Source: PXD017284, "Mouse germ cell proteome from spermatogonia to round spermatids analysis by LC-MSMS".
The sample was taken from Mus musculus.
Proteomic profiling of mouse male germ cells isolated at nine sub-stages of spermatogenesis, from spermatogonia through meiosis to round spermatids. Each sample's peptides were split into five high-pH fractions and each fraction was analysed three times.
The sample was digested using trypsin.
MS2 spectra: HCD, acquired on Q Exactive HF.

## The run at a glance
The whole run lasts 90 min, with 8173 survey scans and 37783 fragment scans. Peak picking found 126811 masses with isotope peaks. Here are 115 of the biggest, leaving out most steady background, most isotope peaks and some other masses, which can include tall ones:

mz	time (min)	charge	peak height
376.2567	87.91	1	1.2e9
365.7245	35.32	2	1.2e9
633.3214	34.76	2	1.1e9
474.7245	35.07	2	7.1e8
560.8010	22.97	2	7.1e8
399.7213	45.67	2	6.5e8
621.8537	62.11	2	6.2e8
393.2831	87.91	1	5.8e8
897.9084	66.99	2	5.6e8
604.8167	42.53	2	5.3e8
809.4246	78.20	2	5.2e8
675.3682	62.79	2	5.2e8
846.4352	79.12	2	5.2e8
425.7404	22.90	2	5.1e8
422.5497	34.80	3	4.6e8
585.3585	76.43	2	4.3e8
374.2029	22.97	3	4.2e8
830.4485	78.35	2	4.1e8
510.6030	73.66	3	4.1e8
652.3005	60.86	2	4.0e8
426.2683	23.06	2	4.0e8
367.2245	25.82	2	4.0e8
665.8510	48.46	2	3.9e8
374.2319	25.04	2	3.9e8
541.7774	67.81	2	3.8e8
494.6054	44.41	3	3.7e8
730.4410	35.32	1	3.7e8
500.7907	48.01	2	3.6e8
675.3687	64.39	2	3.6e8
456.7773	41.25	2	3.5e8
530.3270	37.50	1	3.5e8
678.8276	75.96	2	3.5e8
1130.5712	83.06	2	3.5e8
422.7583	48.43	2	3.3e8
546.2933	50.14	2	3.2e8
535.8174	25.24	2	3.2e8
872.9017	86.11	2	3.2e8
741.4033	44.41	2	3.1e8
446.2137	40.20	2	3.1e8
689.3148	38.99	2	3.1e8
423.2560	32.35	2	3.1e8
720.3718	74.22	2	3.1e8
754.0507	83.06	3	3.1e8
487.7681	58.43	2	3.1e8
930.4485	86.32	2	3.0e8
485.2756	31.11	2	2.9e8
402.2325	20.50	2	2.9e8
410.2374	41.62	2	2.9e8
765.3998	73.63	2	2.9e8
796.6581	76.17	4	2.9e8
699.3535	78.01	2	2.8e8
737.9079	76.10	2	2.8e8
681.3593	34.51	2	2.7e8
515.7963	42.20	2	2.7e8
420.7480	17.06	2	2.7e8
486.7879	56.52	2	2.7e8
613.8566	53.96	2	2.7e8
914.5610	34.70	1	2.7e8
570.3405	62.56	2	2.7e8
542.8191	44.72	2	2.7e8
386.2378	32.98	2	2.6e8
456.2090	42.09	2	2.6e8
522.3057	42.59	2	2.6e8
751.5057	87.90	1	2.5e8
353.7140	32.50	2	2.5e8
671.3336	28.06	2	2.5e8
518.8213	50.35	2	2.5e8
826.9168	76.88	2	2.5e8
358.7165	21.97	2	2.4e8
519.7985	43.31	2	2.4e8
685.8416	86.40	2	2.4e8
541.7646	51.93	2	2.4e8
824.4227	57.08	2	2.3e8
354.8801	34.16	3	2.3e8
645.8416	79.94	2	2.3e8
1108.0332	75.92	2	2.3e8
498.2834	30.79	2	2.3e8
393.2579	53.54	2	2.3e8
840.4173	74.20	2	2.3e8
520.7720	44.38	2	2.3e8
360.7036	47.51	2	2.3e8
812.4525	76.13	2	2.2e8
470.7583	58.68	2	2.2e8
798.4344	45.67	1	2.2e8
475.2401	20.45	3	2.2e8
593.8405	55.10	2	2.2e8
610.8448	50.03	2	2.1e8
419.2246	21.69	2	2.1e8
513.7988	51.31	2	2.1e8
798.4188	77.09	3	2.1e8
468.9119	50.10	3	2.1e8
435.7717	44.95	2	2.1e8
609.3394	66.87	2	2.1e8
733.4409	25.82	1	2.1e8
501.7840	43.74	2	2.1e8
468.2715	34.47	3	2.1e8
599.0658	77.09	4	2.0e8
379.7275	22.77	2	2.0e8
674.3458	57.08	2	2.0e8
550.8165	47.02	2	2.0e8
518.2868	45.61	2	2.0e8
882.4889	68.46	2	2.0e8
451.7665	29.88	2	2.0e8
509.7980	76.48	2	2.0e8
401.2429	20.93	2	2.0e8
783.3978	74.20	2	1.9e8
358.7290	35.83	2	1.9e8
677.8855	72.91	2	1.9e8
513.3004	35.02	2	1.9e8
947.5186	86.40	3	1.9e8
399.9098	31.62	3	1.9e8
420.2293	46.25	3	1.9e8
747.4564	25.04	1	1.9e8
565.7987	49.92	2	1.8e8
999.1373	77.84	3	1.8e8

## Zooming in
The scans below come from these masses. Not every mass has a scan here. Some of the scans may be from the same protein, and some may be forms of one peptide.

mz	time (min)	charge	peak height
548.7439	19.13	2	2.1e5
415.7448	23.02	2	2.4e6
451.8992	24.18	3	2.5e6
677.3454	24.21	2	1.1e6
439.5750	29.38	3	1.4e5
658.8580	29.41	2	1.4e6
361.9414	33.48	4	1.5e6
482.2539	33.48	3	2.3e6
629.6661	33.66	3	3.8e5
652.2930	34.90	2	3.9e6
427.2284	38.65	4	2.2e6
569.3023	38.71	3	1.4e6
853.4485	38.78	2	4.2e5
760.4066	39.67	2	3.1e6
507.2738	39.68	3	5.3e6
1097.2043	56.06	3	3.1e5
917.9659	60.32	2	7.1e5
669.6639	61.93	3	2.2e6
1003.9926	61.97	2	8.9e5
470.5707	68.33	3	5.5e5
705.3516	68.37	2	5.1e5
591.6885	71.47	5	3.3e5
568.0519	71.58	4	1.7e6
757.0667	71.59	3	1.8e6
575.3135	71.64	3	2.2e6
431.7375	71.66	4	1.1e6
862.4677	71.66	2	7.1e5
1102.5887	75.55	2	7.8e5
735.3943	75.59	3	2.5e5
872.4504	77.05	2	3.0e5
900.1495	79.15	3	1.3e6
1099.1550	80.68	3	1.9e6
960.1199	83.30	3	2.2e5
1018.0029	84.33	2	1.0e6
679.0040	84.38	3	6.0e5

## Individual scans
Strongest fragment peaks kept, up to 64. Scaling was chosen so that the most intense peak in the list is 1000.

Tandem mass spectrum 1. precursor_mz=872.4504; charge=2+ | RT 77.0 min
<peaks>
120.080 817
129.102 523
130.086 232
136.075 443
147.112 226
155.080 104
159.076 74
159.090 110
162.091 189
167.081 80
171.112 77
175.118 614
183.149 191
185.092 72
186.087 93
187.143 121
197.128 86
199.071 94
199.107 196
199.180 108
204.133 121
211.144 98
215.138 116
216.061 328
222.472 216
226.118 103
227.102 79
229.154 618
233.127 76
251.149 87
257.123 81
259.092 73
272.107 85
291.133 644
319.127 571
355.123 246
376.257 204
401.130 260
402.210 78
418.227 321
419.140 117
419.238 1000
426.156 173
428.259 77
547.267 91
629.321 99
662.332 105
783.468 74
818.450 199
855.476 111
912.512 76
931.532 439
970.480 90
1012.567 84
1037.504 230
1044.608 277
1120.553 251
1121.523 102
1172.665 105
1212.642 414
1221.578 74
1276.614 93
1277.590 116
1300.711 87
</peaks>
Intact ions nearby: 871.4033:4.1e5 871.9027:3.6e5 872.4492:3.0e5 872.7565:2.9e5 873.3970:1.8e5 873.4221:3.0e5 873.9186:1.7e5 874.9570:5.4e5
Top hit: EENAQQILNTAIPFR, near certain
From: FK506-binding protein-like (Fkbpl, O35450)
Ions assigned: 120.080 [imm F], 175.118 [y1], 259.092 [b2], 355.123 [b3-18], 402.210 [y3-17], 419.238 [y3], 426.156 [b4-18], 818.450 [y7], 931.532 [y8], 1044.608 [y9], 1172.665 [y10]

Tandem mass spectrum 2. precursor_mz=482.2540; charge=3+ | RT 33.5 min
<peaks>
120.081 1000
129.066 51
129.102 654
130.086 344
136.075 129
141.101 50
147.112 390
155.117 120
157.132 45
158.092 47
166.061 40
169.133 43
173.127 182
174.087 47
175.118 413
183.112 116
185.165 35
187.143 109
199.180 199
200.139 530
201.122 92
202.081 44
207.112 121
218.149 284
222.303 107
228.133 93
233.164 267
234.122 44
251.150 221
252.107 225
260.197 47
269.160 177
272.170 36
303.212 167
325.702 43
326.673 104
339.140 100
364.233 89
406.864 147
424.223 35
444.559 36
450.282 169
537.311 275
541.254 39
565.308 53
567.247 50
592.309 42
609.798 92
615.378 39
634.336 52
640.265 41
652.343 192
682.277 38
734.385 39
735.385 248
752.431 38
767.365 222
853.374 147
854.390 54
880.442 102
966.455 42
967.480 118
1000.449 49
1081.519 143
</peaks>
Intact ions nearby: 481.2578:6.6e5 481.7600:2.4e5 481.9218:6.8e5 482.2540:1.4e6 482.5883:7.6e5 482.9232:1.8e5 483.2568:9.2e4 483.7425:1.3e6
Top hit: ILHNSLDDSFKR, near certain
From: S1 RNA-binding domain-containing protein 1 (Srbd1, Q497V5)
Ions assigned: 120.081 [imm F], 158.092 [y1-17], 175.118 [y1], 199.180 [a2], 269.160 [y4^2], 303.212 [y2], 326.673 [y5^2], 339.140 [int HNS], 364.233 [b3], 406.864 [y10^3], 444.559 [y11^3], 450.282 [y3], 537.311 [y4], 565.308 [b5], 609.798 [y10^2], 652.343 [y5], 767.365 [y6], 880.442 [y7], 967.480 [y8], 1081.519 [y9]

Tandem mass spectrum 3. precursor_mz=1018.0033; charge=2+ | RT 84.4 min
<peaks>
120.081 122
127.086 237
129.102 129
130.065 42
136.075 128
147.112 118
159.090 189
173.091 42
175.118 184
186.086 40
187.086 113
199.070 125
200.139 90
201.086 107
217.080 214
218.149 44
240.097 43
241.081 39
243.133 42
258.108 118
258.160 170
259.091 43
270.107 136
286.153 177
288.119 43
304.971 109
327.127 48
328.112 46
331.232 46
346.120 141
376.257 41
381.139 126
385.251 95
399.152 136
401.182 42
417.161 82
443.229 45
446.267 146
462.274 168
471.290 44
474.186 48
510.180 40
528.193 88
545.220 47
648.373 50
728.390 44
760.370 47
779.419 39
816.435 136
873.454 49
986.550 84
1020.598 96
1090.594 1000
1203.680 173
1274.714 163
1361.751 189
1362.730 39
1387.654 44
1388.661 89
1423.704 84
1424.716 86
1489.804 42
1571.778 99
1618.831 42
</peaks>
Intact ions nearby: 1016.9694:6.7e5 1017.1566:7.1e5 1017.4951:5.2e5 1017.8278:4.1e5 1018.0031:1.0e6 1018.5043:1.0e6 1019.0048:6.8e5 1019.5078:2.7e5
Top hit: EASEEQSALPTLMSVMLAK, near certain
From: Serine/threonine-protein kinase tousled-like 2 (Tlk2, O55047)
Ions assigned: 129.102 [y1-18], 147.112 [y1], 173.091 [a2], 199.070 [int SE-18], 200.139 [y2-18], 201.086 [b2], 217.080 [int SE], 218.149 [y2], 240.097 [int EQ-18], 241.081 [int EE-18], 258.108 [int EQ], 259.091 [int EE], 270.107 [b3-18], 288.119 [b3], 328.112 [int SEE-18], 331.232 [y3], 346.120 [int SEE], 399.152 [b4-18], 417.161 [b4], 443.229 [int PTLM], 462.274 [y4], 528.193 [b5-18], 648.373 [y6], 779.419 [y7], 1090.594 [y10], 1203.680 [y11], 1274.714 [y12], 1361.751 [y13], 1387.654 [b13], 1489.804 [y14], 1618.831 [y15]

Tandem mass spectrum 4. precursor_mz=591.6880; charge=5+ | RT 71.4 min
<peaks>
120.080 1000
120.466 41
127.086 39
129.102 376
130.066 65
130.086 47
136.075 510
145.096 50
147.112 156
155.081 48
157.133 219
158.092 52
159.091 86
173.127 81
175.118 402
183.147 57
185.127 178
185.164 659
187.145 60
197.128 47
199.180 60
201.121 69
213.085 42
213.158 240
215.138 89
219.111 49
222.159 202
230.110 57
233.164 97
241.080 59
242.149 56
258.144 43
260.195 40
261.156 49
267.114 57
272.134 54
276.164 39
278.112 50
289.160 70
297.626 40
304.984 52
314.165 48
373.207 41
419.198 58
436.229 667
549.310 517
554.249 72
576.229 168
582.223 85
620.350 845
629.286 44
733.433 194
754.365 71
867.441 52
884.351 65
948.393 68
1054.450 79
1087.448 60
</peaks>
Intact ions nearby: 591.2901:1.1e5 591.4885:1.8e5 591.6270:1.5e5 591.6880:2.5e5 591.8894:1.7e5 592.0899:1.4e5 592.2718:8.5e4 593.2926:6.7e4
Top hit: VIAQYHAVM[Oxidation]NDHHTSEEELLAIFNR picked at isotope +1, very likely
From: Cell growth-regulating nucleolar protein (Lyar, Q08288)
Ions assigned: 120.080 [imm F], 136.075 [imm Y], 157.133 [int IA-28], 158.092 [y1-17], 175.118 [y1], 185.127 [int IA], 185.164 [a2], 213.158 [b2], 272.134 [y2-17], 289.160 [y2], 419.198 [y3-17], 436.229 [y3], 549.310 [y4], 620.350 [y5], 733.433 [y6], 1054.450 [b18^2]

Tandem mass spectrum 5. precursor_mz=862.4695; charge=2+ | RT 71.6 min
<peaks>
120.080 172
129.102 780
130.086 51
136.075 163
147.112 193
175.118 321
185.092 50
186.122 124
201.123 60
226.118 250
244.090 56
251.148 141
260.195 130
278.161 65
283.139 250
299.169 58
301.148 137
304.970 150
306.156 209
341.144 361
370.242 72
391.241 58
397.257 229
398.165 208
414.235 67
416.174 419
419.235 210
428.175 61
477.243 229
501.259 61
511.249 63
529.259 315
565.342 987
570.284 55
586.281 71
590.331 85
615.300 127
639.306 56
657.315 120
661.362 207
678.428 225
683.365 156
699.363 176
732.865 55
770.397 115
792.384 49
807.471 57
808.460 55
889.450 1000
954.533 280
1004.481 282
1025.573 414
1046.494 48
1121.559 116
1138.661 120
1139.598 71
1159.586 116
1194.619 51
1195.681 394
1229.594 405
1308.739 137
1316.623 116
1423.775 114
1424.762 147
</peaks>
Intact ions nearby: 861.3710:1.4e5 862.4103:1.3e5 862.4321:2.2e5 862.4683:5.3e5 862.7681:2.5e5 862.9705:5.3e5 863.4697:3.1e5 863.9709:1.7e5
Top hit: N[Deamidated]GKDLGLAFEIPAHIK, near certain
From: ATP-dependent RNA helicase DDX1 (Ddx1, Q91VR5)
Ions assigned: 120.080 [imm F], 129.102 [y1-18], 130.086 [y1-17], 147.112 [y1], 186.122 [int GK], 251.148 [int HI], 260.195 [y2], 283.139 [b3-18], 301.148 [b3], 306.156 [int PAH], 397.257 [y3], 398.165 [b4-18], 414.235 [int GKDL], 416.174 [b4], 419.235 [int IPAH], 511.249 [b5-18], 529.259 [b5], 565.342 [y5], 586.281 [b6], 678.428 [y6], 699.363 [b7], 732.865 [b14^2], 770.397 [b8], 807.471 [y7], 954.533 [y8], 1025.573 [y9], 1046.494 [b10], 1138.661 [y10], 1159.586 [b11], 1195.681 [y11], 1308.739 [y12], 1423.775 [y13]

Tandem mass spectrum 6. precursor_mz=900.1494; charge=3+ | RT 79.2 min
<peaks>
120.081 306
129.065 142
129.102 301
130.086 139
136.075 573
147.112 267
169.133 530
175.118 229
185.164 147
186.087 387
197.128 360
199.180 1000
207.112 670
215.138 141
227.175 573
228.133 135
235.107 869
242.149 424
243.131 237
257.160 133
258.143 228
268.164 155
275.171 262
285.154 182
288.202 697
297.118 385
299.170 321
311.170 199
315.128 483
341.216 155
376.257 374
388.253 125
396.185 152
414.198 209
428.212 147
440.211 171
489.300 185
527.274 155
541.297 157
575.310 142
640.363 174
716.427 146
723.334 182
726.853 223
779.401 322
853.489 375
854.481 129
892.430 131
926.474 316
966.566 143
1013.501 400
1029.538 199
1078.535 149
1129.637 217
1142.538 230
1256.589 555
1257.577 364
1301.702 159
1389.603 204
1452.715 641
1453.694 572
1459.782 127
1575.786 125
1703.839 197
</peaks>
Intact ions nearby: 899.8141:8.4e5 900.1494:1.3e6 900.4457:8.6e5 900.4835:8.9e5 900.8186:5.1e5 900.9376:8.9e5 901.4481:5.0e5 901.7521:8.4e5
Top hit: LLEGQVIQLEDGTTAYIHQVTIQK picked at isotope +1, near certain
From: Zinc finger protein 76 (Znf76, Q8BMU0)
Ions assigned: 129.102 [y1-18], 130.086 [y1-17], 136.075 [imm Y], 147.112 [y1], 199.180 [a2], 227.175 [b2], 257.160 [y2-18], 258.143 [y2-17], 275.171 [y2], 285.154 [int GQV], 297.118 [int EGQ-18], 315.128 [int EGQ], 341.216 [int QVI], 388.253 [y3], 414.198 [int EGQV], 428.212 [int LEGQ], 489.300 [y4], 541.297 [b5], 640.363 [b6], 716.427 [y6], 779.401 [y14-17^2], 853.489 [y7], 966.566 [y8], 1029.538 [y18^2], 1129.637 [y9], 1301.702 [y11], 1459.782 [y13], 1703.839 [y15]

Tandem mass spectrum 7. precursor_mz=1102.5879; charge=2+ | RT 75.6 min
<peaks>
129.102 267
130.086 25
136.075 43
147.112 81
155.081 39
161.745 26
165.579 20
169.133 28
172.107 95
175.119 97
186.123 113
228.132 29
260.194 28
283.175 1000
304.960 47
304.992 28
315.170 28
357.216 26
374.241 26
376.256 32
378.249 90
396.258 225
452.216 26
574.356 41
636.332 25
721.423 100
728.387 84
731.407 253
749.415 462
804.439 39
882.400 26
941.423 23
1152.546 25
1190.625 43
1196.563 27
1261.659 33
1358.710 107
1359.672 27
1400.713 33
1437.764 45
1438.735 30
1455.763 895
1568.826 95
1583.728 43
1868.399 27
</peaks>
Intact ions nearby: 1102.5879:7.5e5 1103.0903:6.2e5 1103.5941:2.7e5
Top hit: [Gln->pyro-Glu]-QLEPGKLPPAGETVTESLNLK, near certain
From: Coiled-coil domain-containing protein 86 (Ccdc86, Q9JJ89)
Ions assigned: 129.102 [y1-18], 130.086 [y1-17], 147.112 [y1], 155.081 [int PG], 186.123 [int GK], 228.132 [int LN], 260.194 [y2], 283.175 [int PGK], 357.216 [y3-17], 374.241 [y3], 396.258 [int PGKL], 452.216 [int PPAGE], 574.356 [y5], 636.332 [b6], 721.423 [a7], 728.387 [y14^2], 731.407 [b7-18], 749.415 [b7], 804.439 [y7], 1190.625 [y11], 1261.659 [y12], 1358.710 [y13], 1437.764 [y14-18], 1438.735 [y14-17], 1455.763 [y14], 1568.826 [y15]

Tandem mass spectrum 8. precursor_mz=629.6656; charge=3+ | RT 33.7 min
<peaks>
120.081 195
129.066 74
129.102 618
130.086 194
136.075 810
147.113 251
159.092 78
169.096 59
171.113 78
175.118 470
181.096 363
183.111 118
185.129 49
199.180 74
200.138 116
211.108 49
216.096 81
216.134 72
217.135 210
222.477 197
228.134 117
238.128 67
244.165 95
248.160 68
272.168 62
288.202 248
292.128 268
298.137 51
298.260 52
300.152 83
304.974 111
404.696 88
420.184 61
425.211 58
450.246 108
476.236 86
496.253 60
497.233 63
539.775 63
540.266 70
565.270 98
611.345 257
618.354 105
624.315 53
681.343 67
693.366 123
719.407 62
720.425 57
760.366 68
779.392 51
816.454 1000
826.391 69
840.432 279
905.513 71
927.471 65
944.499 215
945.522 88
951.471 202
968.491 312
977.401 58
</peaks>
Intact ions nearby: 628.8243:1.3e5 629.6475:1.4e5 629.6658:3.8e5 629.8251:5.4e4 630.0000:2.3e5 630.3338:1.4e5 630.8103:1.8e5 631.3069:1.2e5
Top hit: QVSQAQTTVQPTTTLQR, very likely
From: TATA-box binding protein associated factor 4 (Taf4, E9QAP7)
Ions assigned: 175.118 [y1], 200.138 [a2], 211.108 [b2-17], 228.134 [b2], 298.137 [b3-17], 300.152 [int PTT], 425.211 [b4-18], 496.253 [b5-18], 497.233 [b5-17], 618.354 [y5], 624.315 [b6-18], 719.407 [y6], 816.454 [y7], 826.391 [b8-18]

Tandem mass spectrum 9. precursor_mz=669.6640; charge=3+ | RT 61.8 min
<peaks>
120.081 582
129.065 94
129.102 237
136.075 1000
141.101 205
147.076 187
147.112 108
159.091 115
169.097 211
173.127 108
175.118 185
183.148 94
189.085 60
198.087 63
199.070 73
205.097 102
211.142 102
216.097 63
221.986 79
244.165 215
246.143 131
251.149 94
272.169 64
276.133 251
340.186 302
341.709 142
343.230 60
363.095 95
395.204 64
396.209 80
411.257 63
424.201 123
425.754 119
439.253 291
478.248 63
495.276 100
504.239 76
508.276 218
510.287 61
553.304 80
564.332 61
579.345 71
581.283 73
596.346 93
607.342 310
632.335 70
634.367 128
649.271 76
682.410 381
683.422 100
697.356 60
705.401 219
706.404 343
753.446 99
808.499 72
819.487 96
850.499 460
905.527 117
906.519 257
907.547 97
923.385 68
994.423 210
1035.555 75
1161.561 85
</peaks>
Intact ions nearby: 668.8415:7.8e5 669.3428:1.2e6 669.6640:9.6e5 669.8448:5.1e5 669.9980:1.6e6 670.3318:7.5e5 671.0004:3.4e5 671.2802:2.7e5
Top hit: SN[Deamidated]C[Carbamidomethyl]KPSTFAYPAPLEVPK, near certain
From: 26S proteasome non-ATPase regulatory subunit 1 (Psmd1, Q3TXS7)
Ions assigned: 120.081 [imm F], 129.102 [y1-18], 136.075 [imm Y], 147.112 [y1], 244.165 [y2], 340.186 [int PLE], 341.709 [y6^2], 343.230 [y3], 363.095 [b3], 425.754 [y8^2], 439.253 [int PLEV], 504.239 [int PSTFA], 508.276 [int PAPLE], 607.342 [int PAPLEV], 682.410 [y6], 753.446 [y7], 850.499 [y8], 923.385 [b8], 994.423 [b9]

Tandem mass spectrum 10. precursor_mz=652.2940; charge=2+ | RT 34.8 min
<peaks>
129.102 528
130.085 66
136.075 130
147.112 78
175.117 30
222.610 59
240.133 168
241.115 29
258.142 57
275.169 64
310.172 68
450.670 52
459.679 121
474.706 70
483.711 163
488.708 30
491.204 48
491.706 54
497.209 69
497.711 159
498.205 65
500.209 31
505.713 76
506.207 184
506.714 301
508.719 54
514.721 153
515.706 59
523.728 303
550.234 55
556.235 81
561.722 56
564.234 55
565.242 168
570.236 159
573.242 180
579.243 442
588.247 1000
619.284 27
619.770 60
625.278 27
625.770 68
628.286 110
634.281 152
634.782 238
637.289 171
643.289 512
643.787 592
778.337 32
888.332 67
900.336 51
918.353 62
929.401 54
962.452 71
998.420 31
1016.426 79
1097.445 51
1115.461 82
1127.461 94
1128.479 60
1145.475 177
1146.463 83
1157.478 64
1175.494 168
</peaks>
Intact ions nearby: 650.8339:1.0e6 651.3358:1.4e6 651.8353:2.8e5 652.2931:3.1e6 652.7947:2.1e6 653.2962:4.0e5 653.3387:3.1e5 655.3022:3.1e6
Top hit: KYPC[Carbamidomethyl]RYC[Carbamidomethyl]EK, likely
From: Zinc finger and BTB domain-containing protein 4 (Zbtb4, Q5F293), if the peptide is right
Ions assigned: 129.102 [y1-18], 130.085 [y1-17], 136.075 [imm Y], 147.112 [y1], 258.142 [y2-18], 497.711 [y7-18^2], 498.205 [y7-17^2], 505.713 [b7-18^2], 506.207 [b7-17^2], 506.714 [y7^2], 514.721 [b7^2], 570.236 [b8-18^2], 579.243 [b8^2], 588.247 [y8^2], 643.289 [parent-18^2], 643.787 [parent-17^2], 1157.478 [b8], 1175.494 [y8]

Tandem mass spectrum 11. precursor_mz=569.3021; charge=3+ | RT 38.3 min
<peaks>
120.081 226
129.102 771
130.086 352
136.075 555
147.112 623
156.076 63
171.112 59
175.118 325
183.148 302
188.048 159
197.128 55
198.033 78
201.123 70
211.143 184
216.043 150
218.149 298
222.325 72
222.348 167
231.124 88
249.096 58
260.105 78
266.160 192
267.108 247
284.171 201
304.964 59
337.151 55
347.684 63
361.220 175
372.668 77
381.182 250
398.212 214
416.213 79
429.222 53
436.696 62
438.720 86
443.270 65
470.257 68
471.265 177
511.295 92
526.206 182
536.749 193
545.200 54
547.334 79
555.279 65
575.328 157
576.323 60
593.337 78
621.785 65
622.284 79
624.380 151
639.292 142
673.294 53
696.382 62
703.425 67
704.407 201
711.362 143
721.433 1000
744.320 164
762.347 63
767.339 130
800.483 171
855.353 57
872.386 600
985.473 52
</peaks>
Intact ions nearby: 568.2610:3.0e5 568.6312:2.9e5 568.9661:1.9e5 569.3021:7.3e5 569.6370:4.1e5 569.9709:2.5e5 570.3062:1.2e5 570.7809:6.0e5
Top hit: KHYEDAQIPLLNHK, near certain
From: Ubiquitin carboxyl-terminal hydrolase 3 (Usp3, Q91W36)
Ions assigned: 129.102 [y1-18], 130.086 [y1-17], 136.075 [imm Y], 147.112 [y1], 183.148 [int IP-28], 211.143 [int IP], 266.160 [b2], 284.171 [y2], 337.151 [b5^2], 361.220 [y6^2], 372.668 [b6^2], 381.182 [y3-17], 398.212 [y3], 429.222 [b3], 436.696 [b7^2], 511.295 [y4], 545.200 [int HYED], 575.328 [int PLLNH], 624.380 [y5], 673.294 [b5], 704.407 [y6-17], 721.433 [y6], 744.320 [b6], 855.353 [b7-17], 872.386 [b7], 985.473 [b8]

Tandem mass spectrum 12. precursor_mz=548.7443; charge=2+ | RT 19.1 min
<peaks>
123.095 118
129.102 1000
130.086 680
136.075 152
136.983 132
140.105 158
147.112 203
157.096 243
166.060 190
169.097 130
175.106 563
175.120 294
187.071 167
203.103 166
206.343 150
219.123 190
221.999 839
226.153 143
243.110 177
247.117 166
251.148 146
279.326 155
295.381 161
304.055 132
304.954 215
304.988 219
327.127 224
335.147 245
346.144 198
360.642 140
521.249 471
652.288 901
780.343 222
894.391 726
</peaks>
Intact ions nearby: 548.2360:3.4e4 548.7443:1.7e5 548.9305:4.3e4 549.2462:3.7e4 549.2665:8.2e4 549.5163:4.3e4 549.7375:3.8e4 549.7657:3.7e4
Top hit: TTNQMSVC[Carbamidomethyl]R, near certain
From: Sarcoplasmic/endoplasmic reticulum calcium ATPase 2 (Atp2a2, O55143) (or a close relative)
Ions assigned: 175.106 [a2], 175.120 [y1], 203.103 [b2], 335.147 [y2], 521.249 [y4], 652.288 [y5], 780.343 [y6], 894.391 [y7]

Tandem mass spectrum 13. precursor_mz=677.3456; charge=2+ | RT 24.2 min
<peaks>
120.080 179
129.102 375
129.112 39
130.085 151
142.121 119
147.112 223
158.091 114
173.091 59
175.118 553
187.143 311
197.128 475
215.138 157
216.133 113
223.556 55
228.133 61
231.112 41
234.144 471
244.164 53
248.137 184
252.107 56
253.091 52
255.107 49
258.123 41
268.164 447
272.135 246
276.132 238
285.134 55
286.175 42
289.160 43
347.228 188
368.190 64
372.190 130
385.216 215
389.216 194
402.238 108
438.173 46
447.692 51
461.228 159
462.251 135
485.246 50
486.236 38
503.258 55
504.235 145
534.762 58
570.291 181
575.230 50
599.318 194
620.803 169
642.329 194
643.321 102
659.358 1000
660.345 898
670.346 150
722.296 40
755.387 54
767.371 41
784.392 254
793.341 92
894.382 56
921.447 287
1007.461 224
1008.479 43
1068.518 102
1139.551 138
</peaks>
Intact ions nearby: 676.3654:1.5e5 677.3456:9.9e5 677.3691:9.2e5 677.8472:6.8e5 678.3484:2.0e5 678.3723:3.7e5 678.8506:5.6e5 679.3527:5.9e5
Top hit: ITAFHNAHDLSK, near certain
From: Cohesin subunit SA-2 (Stag2, O35638)
Ions assigned: 120.080 [imm F], 129.102 [y1-18], 130.085 [y1-17], 147.112 [y1], 173.091 [int TA], 187.143 [a2], 197.128 [b2-18], 215.138 [b2], 216.133 [y2-18], 234.144 [y2], 252.107 [int HN], 253.091 [int HD], 268.164 [b3-18], 285.134 [int FH], 286.175 [b3], 347.228 [y3], 438.173 [int NAHD], 461.228 [y8^2], 462.251 [y4], 504.235 [b9^2], 534.762 [y9^2], 599.318 [y5], 620.803 [y11^2], 670.346 [y6], 755.387 [b7], 767.371 [y7-17], 784.392 [y7], 921.447 [y8], 1007.461 [b9], 1068.518 [y9], 1139.551 [y10]

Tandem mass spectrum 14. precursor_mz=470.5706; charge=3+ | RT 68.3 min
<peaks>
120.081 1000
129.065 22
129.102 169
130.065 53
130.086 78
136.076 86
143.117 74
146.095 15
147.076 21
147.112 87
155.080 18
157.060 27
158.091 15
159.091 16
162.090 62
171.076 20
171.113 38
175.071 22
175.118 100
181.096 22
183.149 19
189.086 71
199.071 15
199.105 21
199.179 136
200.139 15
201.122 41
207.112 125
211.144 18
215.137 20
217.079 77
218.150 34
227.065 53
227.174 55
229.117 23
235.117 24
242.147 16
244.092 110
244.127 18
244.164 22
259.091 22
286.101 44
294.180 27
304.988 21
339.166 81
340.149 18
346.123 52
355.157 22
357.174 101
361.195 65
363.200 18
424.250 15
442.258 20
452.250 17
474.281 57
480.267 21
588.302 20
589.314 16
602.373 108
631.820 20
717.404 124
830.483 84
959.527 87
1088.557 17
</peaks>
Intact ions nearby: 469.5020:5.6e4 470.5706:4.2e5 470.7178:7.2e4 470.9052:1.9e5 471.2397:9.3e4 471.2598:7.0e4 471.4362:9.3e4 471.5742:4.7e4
Top hit: FSSEELDKLWR, near certain
From: Alpha-2-macroglobulin receptor-associated protein (Lrpap1, P55302)
Ions assigned: 120.081 [imm F], 147.076 [int SS-28], 157.060 [int SS-18], 158.091 [y1-17], 159.091 [imm W], 175.071 [int SS], 175.118 [y1], 189.086 [int SE-28], 199.071 [int SE-18], 201.122 [int LD-28], 207.112 [a2], 217.079 [int SE], 229.117 [int LD], 244.127 [int DK], 259.091 [int EE], 346.123 [int SEE], 361.195 [y2], 474.281 [y3], 480.267 [y7^2], 588.302 [y9^2], 602.373 [y4], 631.820 [y10^2], 717.404 [y5], 830.483 [y6], 959.527 [y7], 1088.557 [y8]

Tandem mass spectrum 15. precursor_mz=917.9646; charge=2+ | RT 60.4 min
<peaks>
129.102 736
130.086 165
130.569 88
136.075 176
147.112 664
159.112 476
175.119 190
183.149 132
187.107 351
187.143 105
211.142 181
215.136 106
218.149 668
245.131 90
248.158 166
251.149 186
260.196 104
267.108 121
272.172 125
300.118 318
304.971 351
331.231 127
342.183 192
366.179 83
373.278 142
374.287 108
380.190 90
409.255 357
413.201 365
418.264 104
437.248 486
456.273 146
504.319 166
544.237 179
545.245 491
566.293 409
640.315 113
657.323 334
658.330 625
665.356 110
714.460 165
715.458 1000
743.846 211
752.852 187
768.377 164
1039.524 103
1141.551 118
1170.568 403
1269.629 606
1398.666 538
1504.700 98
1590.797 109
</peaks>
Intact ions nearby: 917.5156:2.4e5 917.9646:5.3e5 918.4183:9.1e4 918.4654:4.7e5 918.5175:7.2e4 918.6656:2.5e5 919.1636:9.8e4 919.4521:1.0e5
Top hit: SVLHEVMEQQTLSIAK plus a sodium ion in place of a proton (+21.982 Da), site not determined, very likely
From: DNA replication licensing factor MCM4 (Mcm4, P49717)
Ions assigned: 129.102 [y1-18], 130.086 [y1-17], 147.112 [y1], 159.112 [a2], 187.107 [b2], 187.143 [int TL-28], 215.136 [int TL], 218.149 [y2], 251.149 [int LH], 267.108 [int HE], 331.231 [y3], 380.190 [int LHE], 409.255 [a4], 418.264 [y4], 437.248 [b4], 566.293 [b5], 665.356 [b6], 743.846 [b13-18^2], 752.852 [b13^2], 768.377 [y13^2], 1039.524 [y9], 1170.568 [y10], 1269.629 [y11], 1398.666 [y12], 1504.700 [b13]

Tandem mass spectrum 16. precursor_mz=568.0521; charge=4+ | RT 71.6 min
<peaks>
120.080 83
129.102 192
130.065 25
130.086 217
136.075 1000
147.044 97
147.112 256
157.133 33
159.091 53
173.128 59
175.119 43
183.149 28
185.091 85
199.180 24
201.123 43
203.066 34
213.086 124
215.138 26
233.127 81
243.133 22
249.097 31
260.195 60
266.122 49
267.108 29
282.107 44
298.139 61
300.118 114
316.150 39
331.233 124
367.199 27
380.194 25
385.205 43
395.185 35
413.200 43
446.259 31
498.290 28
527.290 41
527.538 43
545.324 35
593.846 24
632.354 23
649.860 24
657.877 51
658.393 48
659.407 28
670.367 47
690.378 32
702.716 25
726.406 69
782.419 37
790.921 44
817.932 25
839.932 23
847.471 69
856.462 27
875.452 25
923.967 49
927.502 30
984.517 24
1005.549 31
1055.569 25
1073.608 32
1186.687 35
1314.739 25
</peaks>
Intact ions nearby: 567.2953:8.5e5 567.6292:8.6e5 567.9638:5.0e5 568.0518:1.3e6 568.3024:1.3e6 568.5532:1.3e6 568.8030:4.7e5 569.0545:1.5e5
Top hit: YPDSILEHQIQVRPFN[Deamidated]ALK, near certain
From: DNA replication licensing factor MCM4 (Mcm4, P49717)
Ions assigned: 120.080 [imm F], 129.102 [y1-18], 130.086 [y1-17], 136.075 [imm Y], 147.112 [y1], 173.128 [int SI-28], 185.091 [int PD-28], 201.123 [int SI], 203.066 [int DS], 213.086 [int PD], 215.138 [int LE-28], 233.127 [a2], 243.133 [int LE], 249.097 [int EH-18], 260.195 [y2], 266.122 [int HQ], 267.108 [int EH], 282.107 [int PDS-18], 298.139 [int DSI-18], 300.118 [int PDS], 316.150 [int DSI], 331.233 [y3], 380.194 [int LEH], 413.200 [int PDSI], 446.259 [y4], 527.290 [y18^4], 527.538 [y18^4 isotope], 593.846 [y10^2], 657.877 [y11^2], 670.367 [y17^3], 690.378 [y6], 702.716 [y18^3], 726.406 [y12^2], 782.419 [y13-17^2], 790.921 [y13^2], 847.471 [y14^2], 1073.608 [y9], 1186.687 [y10], 1314.739 [y11]

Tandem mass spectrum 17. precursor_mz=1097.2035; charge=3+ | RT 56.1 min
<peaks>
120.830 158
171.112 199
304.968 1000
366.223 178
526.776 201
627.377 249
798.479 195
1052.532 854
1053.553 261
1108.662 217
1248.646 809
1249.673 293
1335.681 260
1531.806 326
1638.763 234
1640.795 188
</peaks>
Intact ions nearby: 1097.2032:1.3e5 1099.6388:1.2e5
Top hit: AQSTNQTQTDSLSPSPNPVSPVPLNNPTSGPR picked at isotope +1, toss-up
From: Protein boule-like (Boll, Q924M5), if the peptide is right
Ions assigned: 526.776 [y10^2], 1052.532 [y10], 1248.646 [y12], 1335.681 [y13], 1531.806 [y15]

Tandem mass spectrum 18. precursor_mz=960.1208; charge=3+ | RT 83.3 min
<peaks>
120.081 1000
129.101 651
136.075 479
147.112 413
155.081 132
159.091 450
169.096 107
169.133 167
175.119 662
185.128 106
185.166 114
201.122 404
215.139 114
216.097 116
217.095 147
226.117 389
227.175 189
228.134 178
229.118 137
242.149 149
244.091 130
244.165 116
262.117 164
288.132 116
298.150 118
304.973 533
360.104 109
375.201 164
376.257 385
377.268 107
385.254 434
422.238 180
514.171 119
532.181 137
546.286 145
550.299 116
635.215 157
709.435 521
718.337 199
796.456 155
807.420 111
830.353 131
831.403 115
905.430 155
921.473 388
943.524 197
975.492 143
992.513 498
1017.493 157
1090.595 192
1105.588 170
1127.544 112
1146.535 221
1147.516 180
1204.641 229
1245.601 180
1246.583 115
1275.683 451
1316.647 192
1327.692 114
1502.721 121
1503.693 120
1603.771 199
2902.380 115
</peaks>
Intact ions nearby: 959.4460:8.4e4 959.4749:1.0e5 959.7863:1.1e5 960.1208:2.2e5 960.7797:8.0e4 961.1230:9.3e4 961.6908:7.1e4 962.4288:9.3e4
Top hit: FNLTEDMYSQDSIDLLANSGLQFQK picked at isotope +1, very likely
From: CCR4-NOT transcription complex subunit 8 (Cnot8, Q9D8X5)
Ions assigned: 120.081 [imm F], 129.101 [y1-18], 136.075 [imm Y], 147.112 [y1], 262.117 [b2], 375.201 [b3], 422.238 [y3], 550.299 [y4], 921.473 [y8], 975.492 [y9-17], 992.513 [y9], 1105.588 [y10]

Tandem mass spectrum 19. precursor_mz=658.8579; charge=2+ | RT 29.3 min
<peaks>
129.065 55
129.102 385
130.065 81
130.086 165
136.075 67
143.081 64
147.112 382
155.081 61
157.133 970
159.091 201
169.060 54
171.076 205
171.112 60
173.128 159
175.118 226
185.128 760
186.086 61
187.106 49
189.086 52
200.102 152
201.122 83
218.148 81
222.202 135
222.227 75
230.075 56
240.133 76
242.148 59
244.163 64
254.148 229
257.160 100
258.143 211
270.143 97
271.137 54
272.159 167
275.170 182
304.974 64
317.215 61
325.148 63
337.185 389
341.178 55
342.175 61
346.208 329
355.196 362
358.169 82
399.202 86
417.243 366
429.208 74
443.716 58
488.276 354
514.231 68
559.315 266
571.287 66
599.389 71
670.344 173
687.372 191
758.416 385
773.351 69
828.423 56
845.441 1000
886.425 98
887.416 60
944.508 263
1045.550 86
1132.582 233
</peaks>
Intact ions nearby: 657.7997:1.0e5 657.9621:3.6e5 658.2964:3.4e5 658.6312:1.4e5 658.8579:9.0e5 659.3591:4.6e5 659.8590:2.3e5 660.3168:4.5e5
Top hit: ALSTVSAQAAAAQK, near certain
From: TATA-box binding protein associated factor 4 (Taf4, E9QAP7)
Ions assigned: 129.102 [y1-18], 130.086 [y1-17], 143.081 [int AA], 147.112 [y1], 157.133 [a2], 171.076 [int ST-18], 173.128 [int LS-28], 185.128 [b2], 187.106 [int VS], 189.086 [int ST], 200.102 [int AQ], 201.122 [int LS], 244.163 [a3], 254.148 [b3-18], 257.160 [y2-18], 258.143 [y2-17], 271.137 [int AQA], 272.159 [b3], 275.170 [y2], 342.175 [int AQAA], 346.208 [y3], 355.196 [b4-18], 358.169 [int SAQA], 417.243 [y4], 488.276 [y5], 559.315 [b6], 670.344 [y7-17], 687.372 [y7], 758.416 [b8], 828.423 [y9-17], 845.441 [y9], 944.508 [y10], 1045.550 [y11], 1132.582 [y12]

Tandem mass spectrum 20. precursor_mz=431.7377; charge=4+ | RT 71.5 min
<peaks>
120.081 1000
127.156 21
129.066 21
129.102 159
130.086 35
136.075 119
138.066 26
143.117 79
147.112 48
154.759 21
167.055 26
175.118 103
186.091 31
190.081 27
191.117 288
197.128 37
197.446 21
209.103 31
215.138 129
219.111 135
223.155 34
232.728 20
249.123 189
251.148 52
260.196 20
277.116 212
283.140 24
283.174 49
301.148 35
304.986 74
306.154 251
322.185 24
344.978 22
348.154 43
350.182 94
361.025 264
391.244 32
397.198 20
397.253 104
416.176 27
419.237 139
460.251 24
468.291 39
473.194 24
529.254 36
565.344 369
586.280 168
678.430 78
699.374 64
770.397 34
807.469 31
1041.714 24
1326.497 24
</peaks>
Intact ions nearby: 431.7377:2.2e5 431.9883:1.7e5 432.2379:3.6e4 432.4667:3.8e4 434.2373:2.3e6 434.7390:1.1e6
The same neutral mass as scan 5, in a different charge state and at about the same time. Shared peaks include scan 5's b7, b8, y1, y2, y3, y5, y6 and y7.
Top hit: N[Deamidated]GKDLGLAFEIPAHIK, near certain
From: ATP-dependent RNA helicase DDX1 (Ddx1, Q91VR5)
Ions assigned: 120.081 [imm F], 129.102 [y1-18], 130.086 [y1-17], 147.112 [y1], 191.117 [int AF-28], 209.103 [int AH], 219.111 [int AF], 223.155 [int HI-28], 249.123 [int FE-28], 251.148 [int HI], 260.196 [y2], 277.116 [int FE], 283.140 [b3-18], 283.174 [y5^2], 301.148 [b3], 306.154 [int PAH], 322.185 [int AHI], 348.154 [int AFE], 350.182 [b7^2], 397.253 [y3], 416.176 [b4], 419.237 [int IPAH], 468.291 [y4], 529.254 [b5], 565.344 [y5], 586.280 [b6], 678.430 [y6], 699.374 [b7], 770.397 [b8], 807.469 [y7]

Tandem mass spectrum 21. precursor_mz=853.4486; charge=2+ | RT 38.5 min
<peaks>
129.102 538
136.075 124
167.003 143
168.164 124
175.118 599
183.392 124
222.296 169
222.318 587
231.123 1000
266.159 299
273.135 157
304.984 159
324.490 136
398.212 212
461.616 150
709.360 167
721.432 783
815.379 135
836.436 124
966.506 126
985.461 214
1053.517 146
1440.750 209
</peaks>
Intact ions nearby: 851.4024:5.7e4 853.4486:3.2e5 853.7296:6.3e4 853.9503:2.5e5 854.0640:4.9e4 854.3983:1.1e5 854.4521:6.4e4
The same neutral mass as scan 11, in a different charge state and at about the same time. Recurring here: that scan's b2, b8, y3 and y6.
Top hit: KHYEDAQIPLLNHK, toss-up
From: Ubiquitin carboxyl-terminal hydrolase 3 (Usp3, Q91W36), if the peptide is right
Ions assigned: 129.102 [y1-18], 136.075 [imm Y], 266.159 [b2], 398.212 [y3], 721.432 [y6], 985.461 [b8], 1440.750 [y12]

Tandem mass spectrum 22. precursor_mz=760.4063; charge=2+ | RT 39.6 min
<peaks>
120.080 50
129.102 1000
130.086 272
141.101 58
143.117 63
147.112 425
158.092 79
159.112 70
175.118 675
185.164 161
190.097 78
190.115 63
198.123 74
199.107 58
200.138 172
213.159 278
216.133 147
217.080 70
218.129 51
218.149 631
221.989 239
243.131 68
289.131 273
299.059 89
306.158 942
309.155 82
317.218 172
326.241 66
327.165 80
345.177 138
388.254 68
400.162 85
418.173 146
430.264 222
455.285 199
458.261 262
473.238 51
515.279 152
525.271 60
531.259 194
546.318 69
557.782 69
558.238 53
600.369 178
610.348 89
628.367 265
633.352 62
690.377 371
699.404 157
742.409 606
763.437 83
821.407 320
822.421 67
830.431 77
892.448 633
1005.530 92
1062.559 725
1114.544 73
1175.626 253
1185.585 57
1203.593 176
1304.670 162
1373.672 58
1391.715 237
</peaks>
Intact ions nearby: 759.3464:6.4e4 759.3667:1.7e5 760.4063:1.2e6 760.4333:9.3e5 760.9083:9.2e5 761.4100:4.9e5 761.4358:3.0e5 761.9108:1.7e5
Top hit: KSEIGIAMGSGTAVAK, near certain
From: Sarcoplasmic/endoplasmic reticulum calcium ATPase 2 (Atp2a2, O55143)
Ions assigned: 129.102 [y1-18], 130.086 [y1-17], 147.112 [y1], 198.123 [b2-18], 199.107 [b2-17], 200.138 [y2-18], 216.133 [b2], 217.080 [int SE], 218.149 [y2], 243.131 [int EI], 317.218 [y3], 327.165 [b3-18], 345.177 [b3], 388.254 [y4], 430.264 [a4], 458.261 [b4], 515.279 [b5], 546.318 [y6], 557.782 [b12-18^2], 600.369 [a6], 610.348 [b6-18], 628.367 [b6], 633.352 [y7], 690.377 [y8], 699.404 [b7], 821.407 [y9], 830.431 [b8], 892.448 [y10], 1005.530 [y11], 1062.559 [y12], 1114.544 [b12-18], 1175.626 [y13], 1185.585 [b13-18], 1203.593 [b13], 1304.670 [y14], 1391.715 [y15]

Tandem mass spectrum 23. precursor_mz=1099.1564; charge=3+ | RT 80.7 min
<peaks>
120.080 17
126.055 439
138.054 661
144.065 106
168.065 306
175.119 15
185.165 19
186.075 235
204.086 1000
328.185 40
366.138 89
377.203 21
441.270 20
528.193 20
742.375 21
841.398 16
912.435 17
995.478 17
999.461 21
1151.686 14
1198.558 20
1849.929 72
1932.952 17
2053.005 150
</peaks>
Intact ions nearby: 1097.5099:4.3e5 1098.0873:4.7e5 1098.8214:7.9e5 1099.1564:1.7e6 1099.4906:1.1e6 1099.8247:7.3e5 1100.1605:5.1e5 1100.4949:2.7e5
Top hit: VIDLWDLAQSANFTEK with an N-glycan of about 1445 Da, composition not settled, taking the precursor as the M+1 isotope peak, very likely
From: Alpha-2-macroglobulin receptor-associated protein (Lrpap1, P55302)
Ions assigned: 120.080 [imm F], 138.054 [oxonium HexNAc fragment], 144.065 [oxonium HexNAc fragment], 168.065 [oxonium HexNAc-2H2O], 185.165 [a2], 186.075 [oxonium HexNAc-H2O], 204.086 [oxonium HexNAc], 328.185 [b3], 366.138 [oxonium HexHexNAc], 377.203 [y3], 441.270 [b4], 528.193 [oxonium Hex2HexNAc], 742.375 [b6], 995.478 [y9], 1849.929 [Y0], 2053.005 [Y1]

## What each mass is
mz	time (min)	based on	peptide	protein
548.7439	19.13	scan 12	TTNQMSVC[Carbamidomethyl]R	Atp2a2 (or a close relative)
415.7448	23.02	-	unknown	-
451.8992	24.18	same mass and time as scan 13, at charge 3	ITAFHNAHDLSK	Stag2
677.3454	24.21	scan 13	ITAFHNAHDLSK	Stag2
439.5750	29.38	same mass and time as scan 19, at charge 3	ALSTVSAQAAAAQK	Taf4
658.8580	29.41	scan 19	ALSTVSAQAAAAQK	Taf4
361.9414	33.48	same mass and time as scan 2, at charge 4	ILHNSLDDSFKR	Srbd1
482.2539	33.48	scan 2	ILHNSLDDSFKR	Srbd1
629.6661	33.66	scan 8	QVSQAQTTVQPTTTLQR	Taf4
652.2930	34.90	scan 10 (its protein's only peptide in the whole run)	KYPC[Carbamidomethyl]RYC[Carbamidomethyl]EK (uncertain)	Zbtb4, if the peptide is right (rests on one peptide)
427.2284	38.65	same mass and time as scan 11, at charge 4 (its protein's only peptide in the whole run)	KHYEDAQIPLLNHK	Usp3 (rests on one peptide)
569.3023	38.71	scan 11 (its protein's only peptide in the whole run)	KHYEDAQIPLLNHK	Usp3 (rests on one peptide)
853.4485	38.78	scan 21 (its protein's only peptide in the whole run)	KHYEDAQIPLLNHK (uncertain)	Usp3, if the peptide is right (rests on one peptide)
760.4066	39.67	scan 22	KSEIGIAMGSGTAVAK	Atp2a2
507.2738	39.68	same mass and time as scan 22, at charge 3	KSEIGIAMGSGTAVAK	Atp2a2
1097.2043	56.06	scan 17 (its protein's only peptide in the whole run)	AQSTNQTQTDSLSPSPNPVSPVPLNNPTSGPR picked at isotope +1 (uncertain)	Boll, if the peptide is right (rests on one peptide)
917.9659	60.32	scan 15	SVLHEVMEQQTLSIAK with a sodium ion in place of a proton (+21.982 Da); the site is not settled	Mcm4
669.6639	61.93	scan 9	SN[Deamidated]C[Carbamidomethyl]KPSTFAYPAPLEVPK	Psmd1
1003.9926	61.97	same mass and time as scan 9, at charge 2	SN[Deamidated]C[Carbamidomethyl]KPSTFAYPAPLEVPK	Psmd1
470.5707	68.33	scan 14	FSSEELDKLWR	Lrpap1
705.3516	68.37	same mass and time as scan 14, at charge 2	FSSEELDKLWR	Lrpap1
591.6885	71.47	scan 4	VIAQYHAVM[Oxidation]NDHHTSEEELLAIFNR picked at isotope +1	Lyar
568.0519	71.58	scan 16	YPDSILEHQIQVRPFN[Deamidated]ALK	Mcm4
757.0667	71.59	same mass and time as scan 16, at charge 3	YPDSILEHQIQVRPFN[Deamidated]ALK	Mcm4
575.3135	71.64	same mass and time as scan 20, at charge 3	N[Deamidated]GKDLGLAFEIPAHIK	Ddx1
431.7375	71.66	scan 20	N[Deamidated]GKDLGLAFEIPAHIK	Ddx1
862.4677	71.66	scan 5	N[Deamidated]GKDLGLAFEIPAHIK	Ddx1
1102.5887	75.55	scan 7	[Gln->pyro-Glu]-QLEPGKLPPAGETVTESLNLK	Ccdc86
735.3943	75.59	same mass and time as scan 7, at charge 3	[Gln->pyro-Glu]-QLEPGKLPPAGETVTESLNLK	Ccdc86
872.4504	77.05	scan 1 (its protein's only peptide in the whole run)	EENAQQILNTAIPFR	Fkbpl (rests on one peptide)
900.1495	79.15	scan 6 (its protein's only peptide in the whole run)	LLEGQVIQLEDGTTAYIHQVTIQK picked at isotope +1	Znf76 (rests on one peptide)
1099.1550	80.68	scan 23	VIDLWDLAQSANFTEK, glycosylated (about 1445 Da of glycan, composition uncertain), taking the precursor as the M+1 isotope peak	Lrpap1
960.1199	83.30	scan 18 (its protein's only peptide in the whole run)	FNLTEDMYSQDSIDLLANSGLQFQK picked at isotope +1	Cnot8 (rests on one peptide)
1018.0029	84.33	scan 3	EASEEQSALPTLMSVMLAK	Tlk2
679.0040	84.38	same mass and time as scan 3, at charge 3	EASEEQSALPTLMSVMLAK	Tlk2

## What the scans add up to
- Scans 8 and 19: 2 peptides of TATA-box binding protein associated factor 4 (Taf4, E9QAP7). These scans cover residues 484-500 and 761-774 of its 1042 residues.
- Scans 12 and 22: 2 peptides of Sarcoplasmic/endoplasmic reticulum calcium ATPase 2 (Atp2a2, O55143). These scans cover residues 357-365 and 712-727 of its 1044 residues. 1 of the peptides could also come from a close relative.
- Scans 14 and 23: 2 peptides of Alpha-2-macroglobulin receptor-associated protein (Lrpap1, P55302). These scans cover residues 167-177 and 260-275 of its 360 residues.
- Scans 15 and 16: 2 peptides of DNA replication licensing factor MCM4 (Mcm4, P49717). These scans cover residues 248-266 and 584-599 of its 862 residues.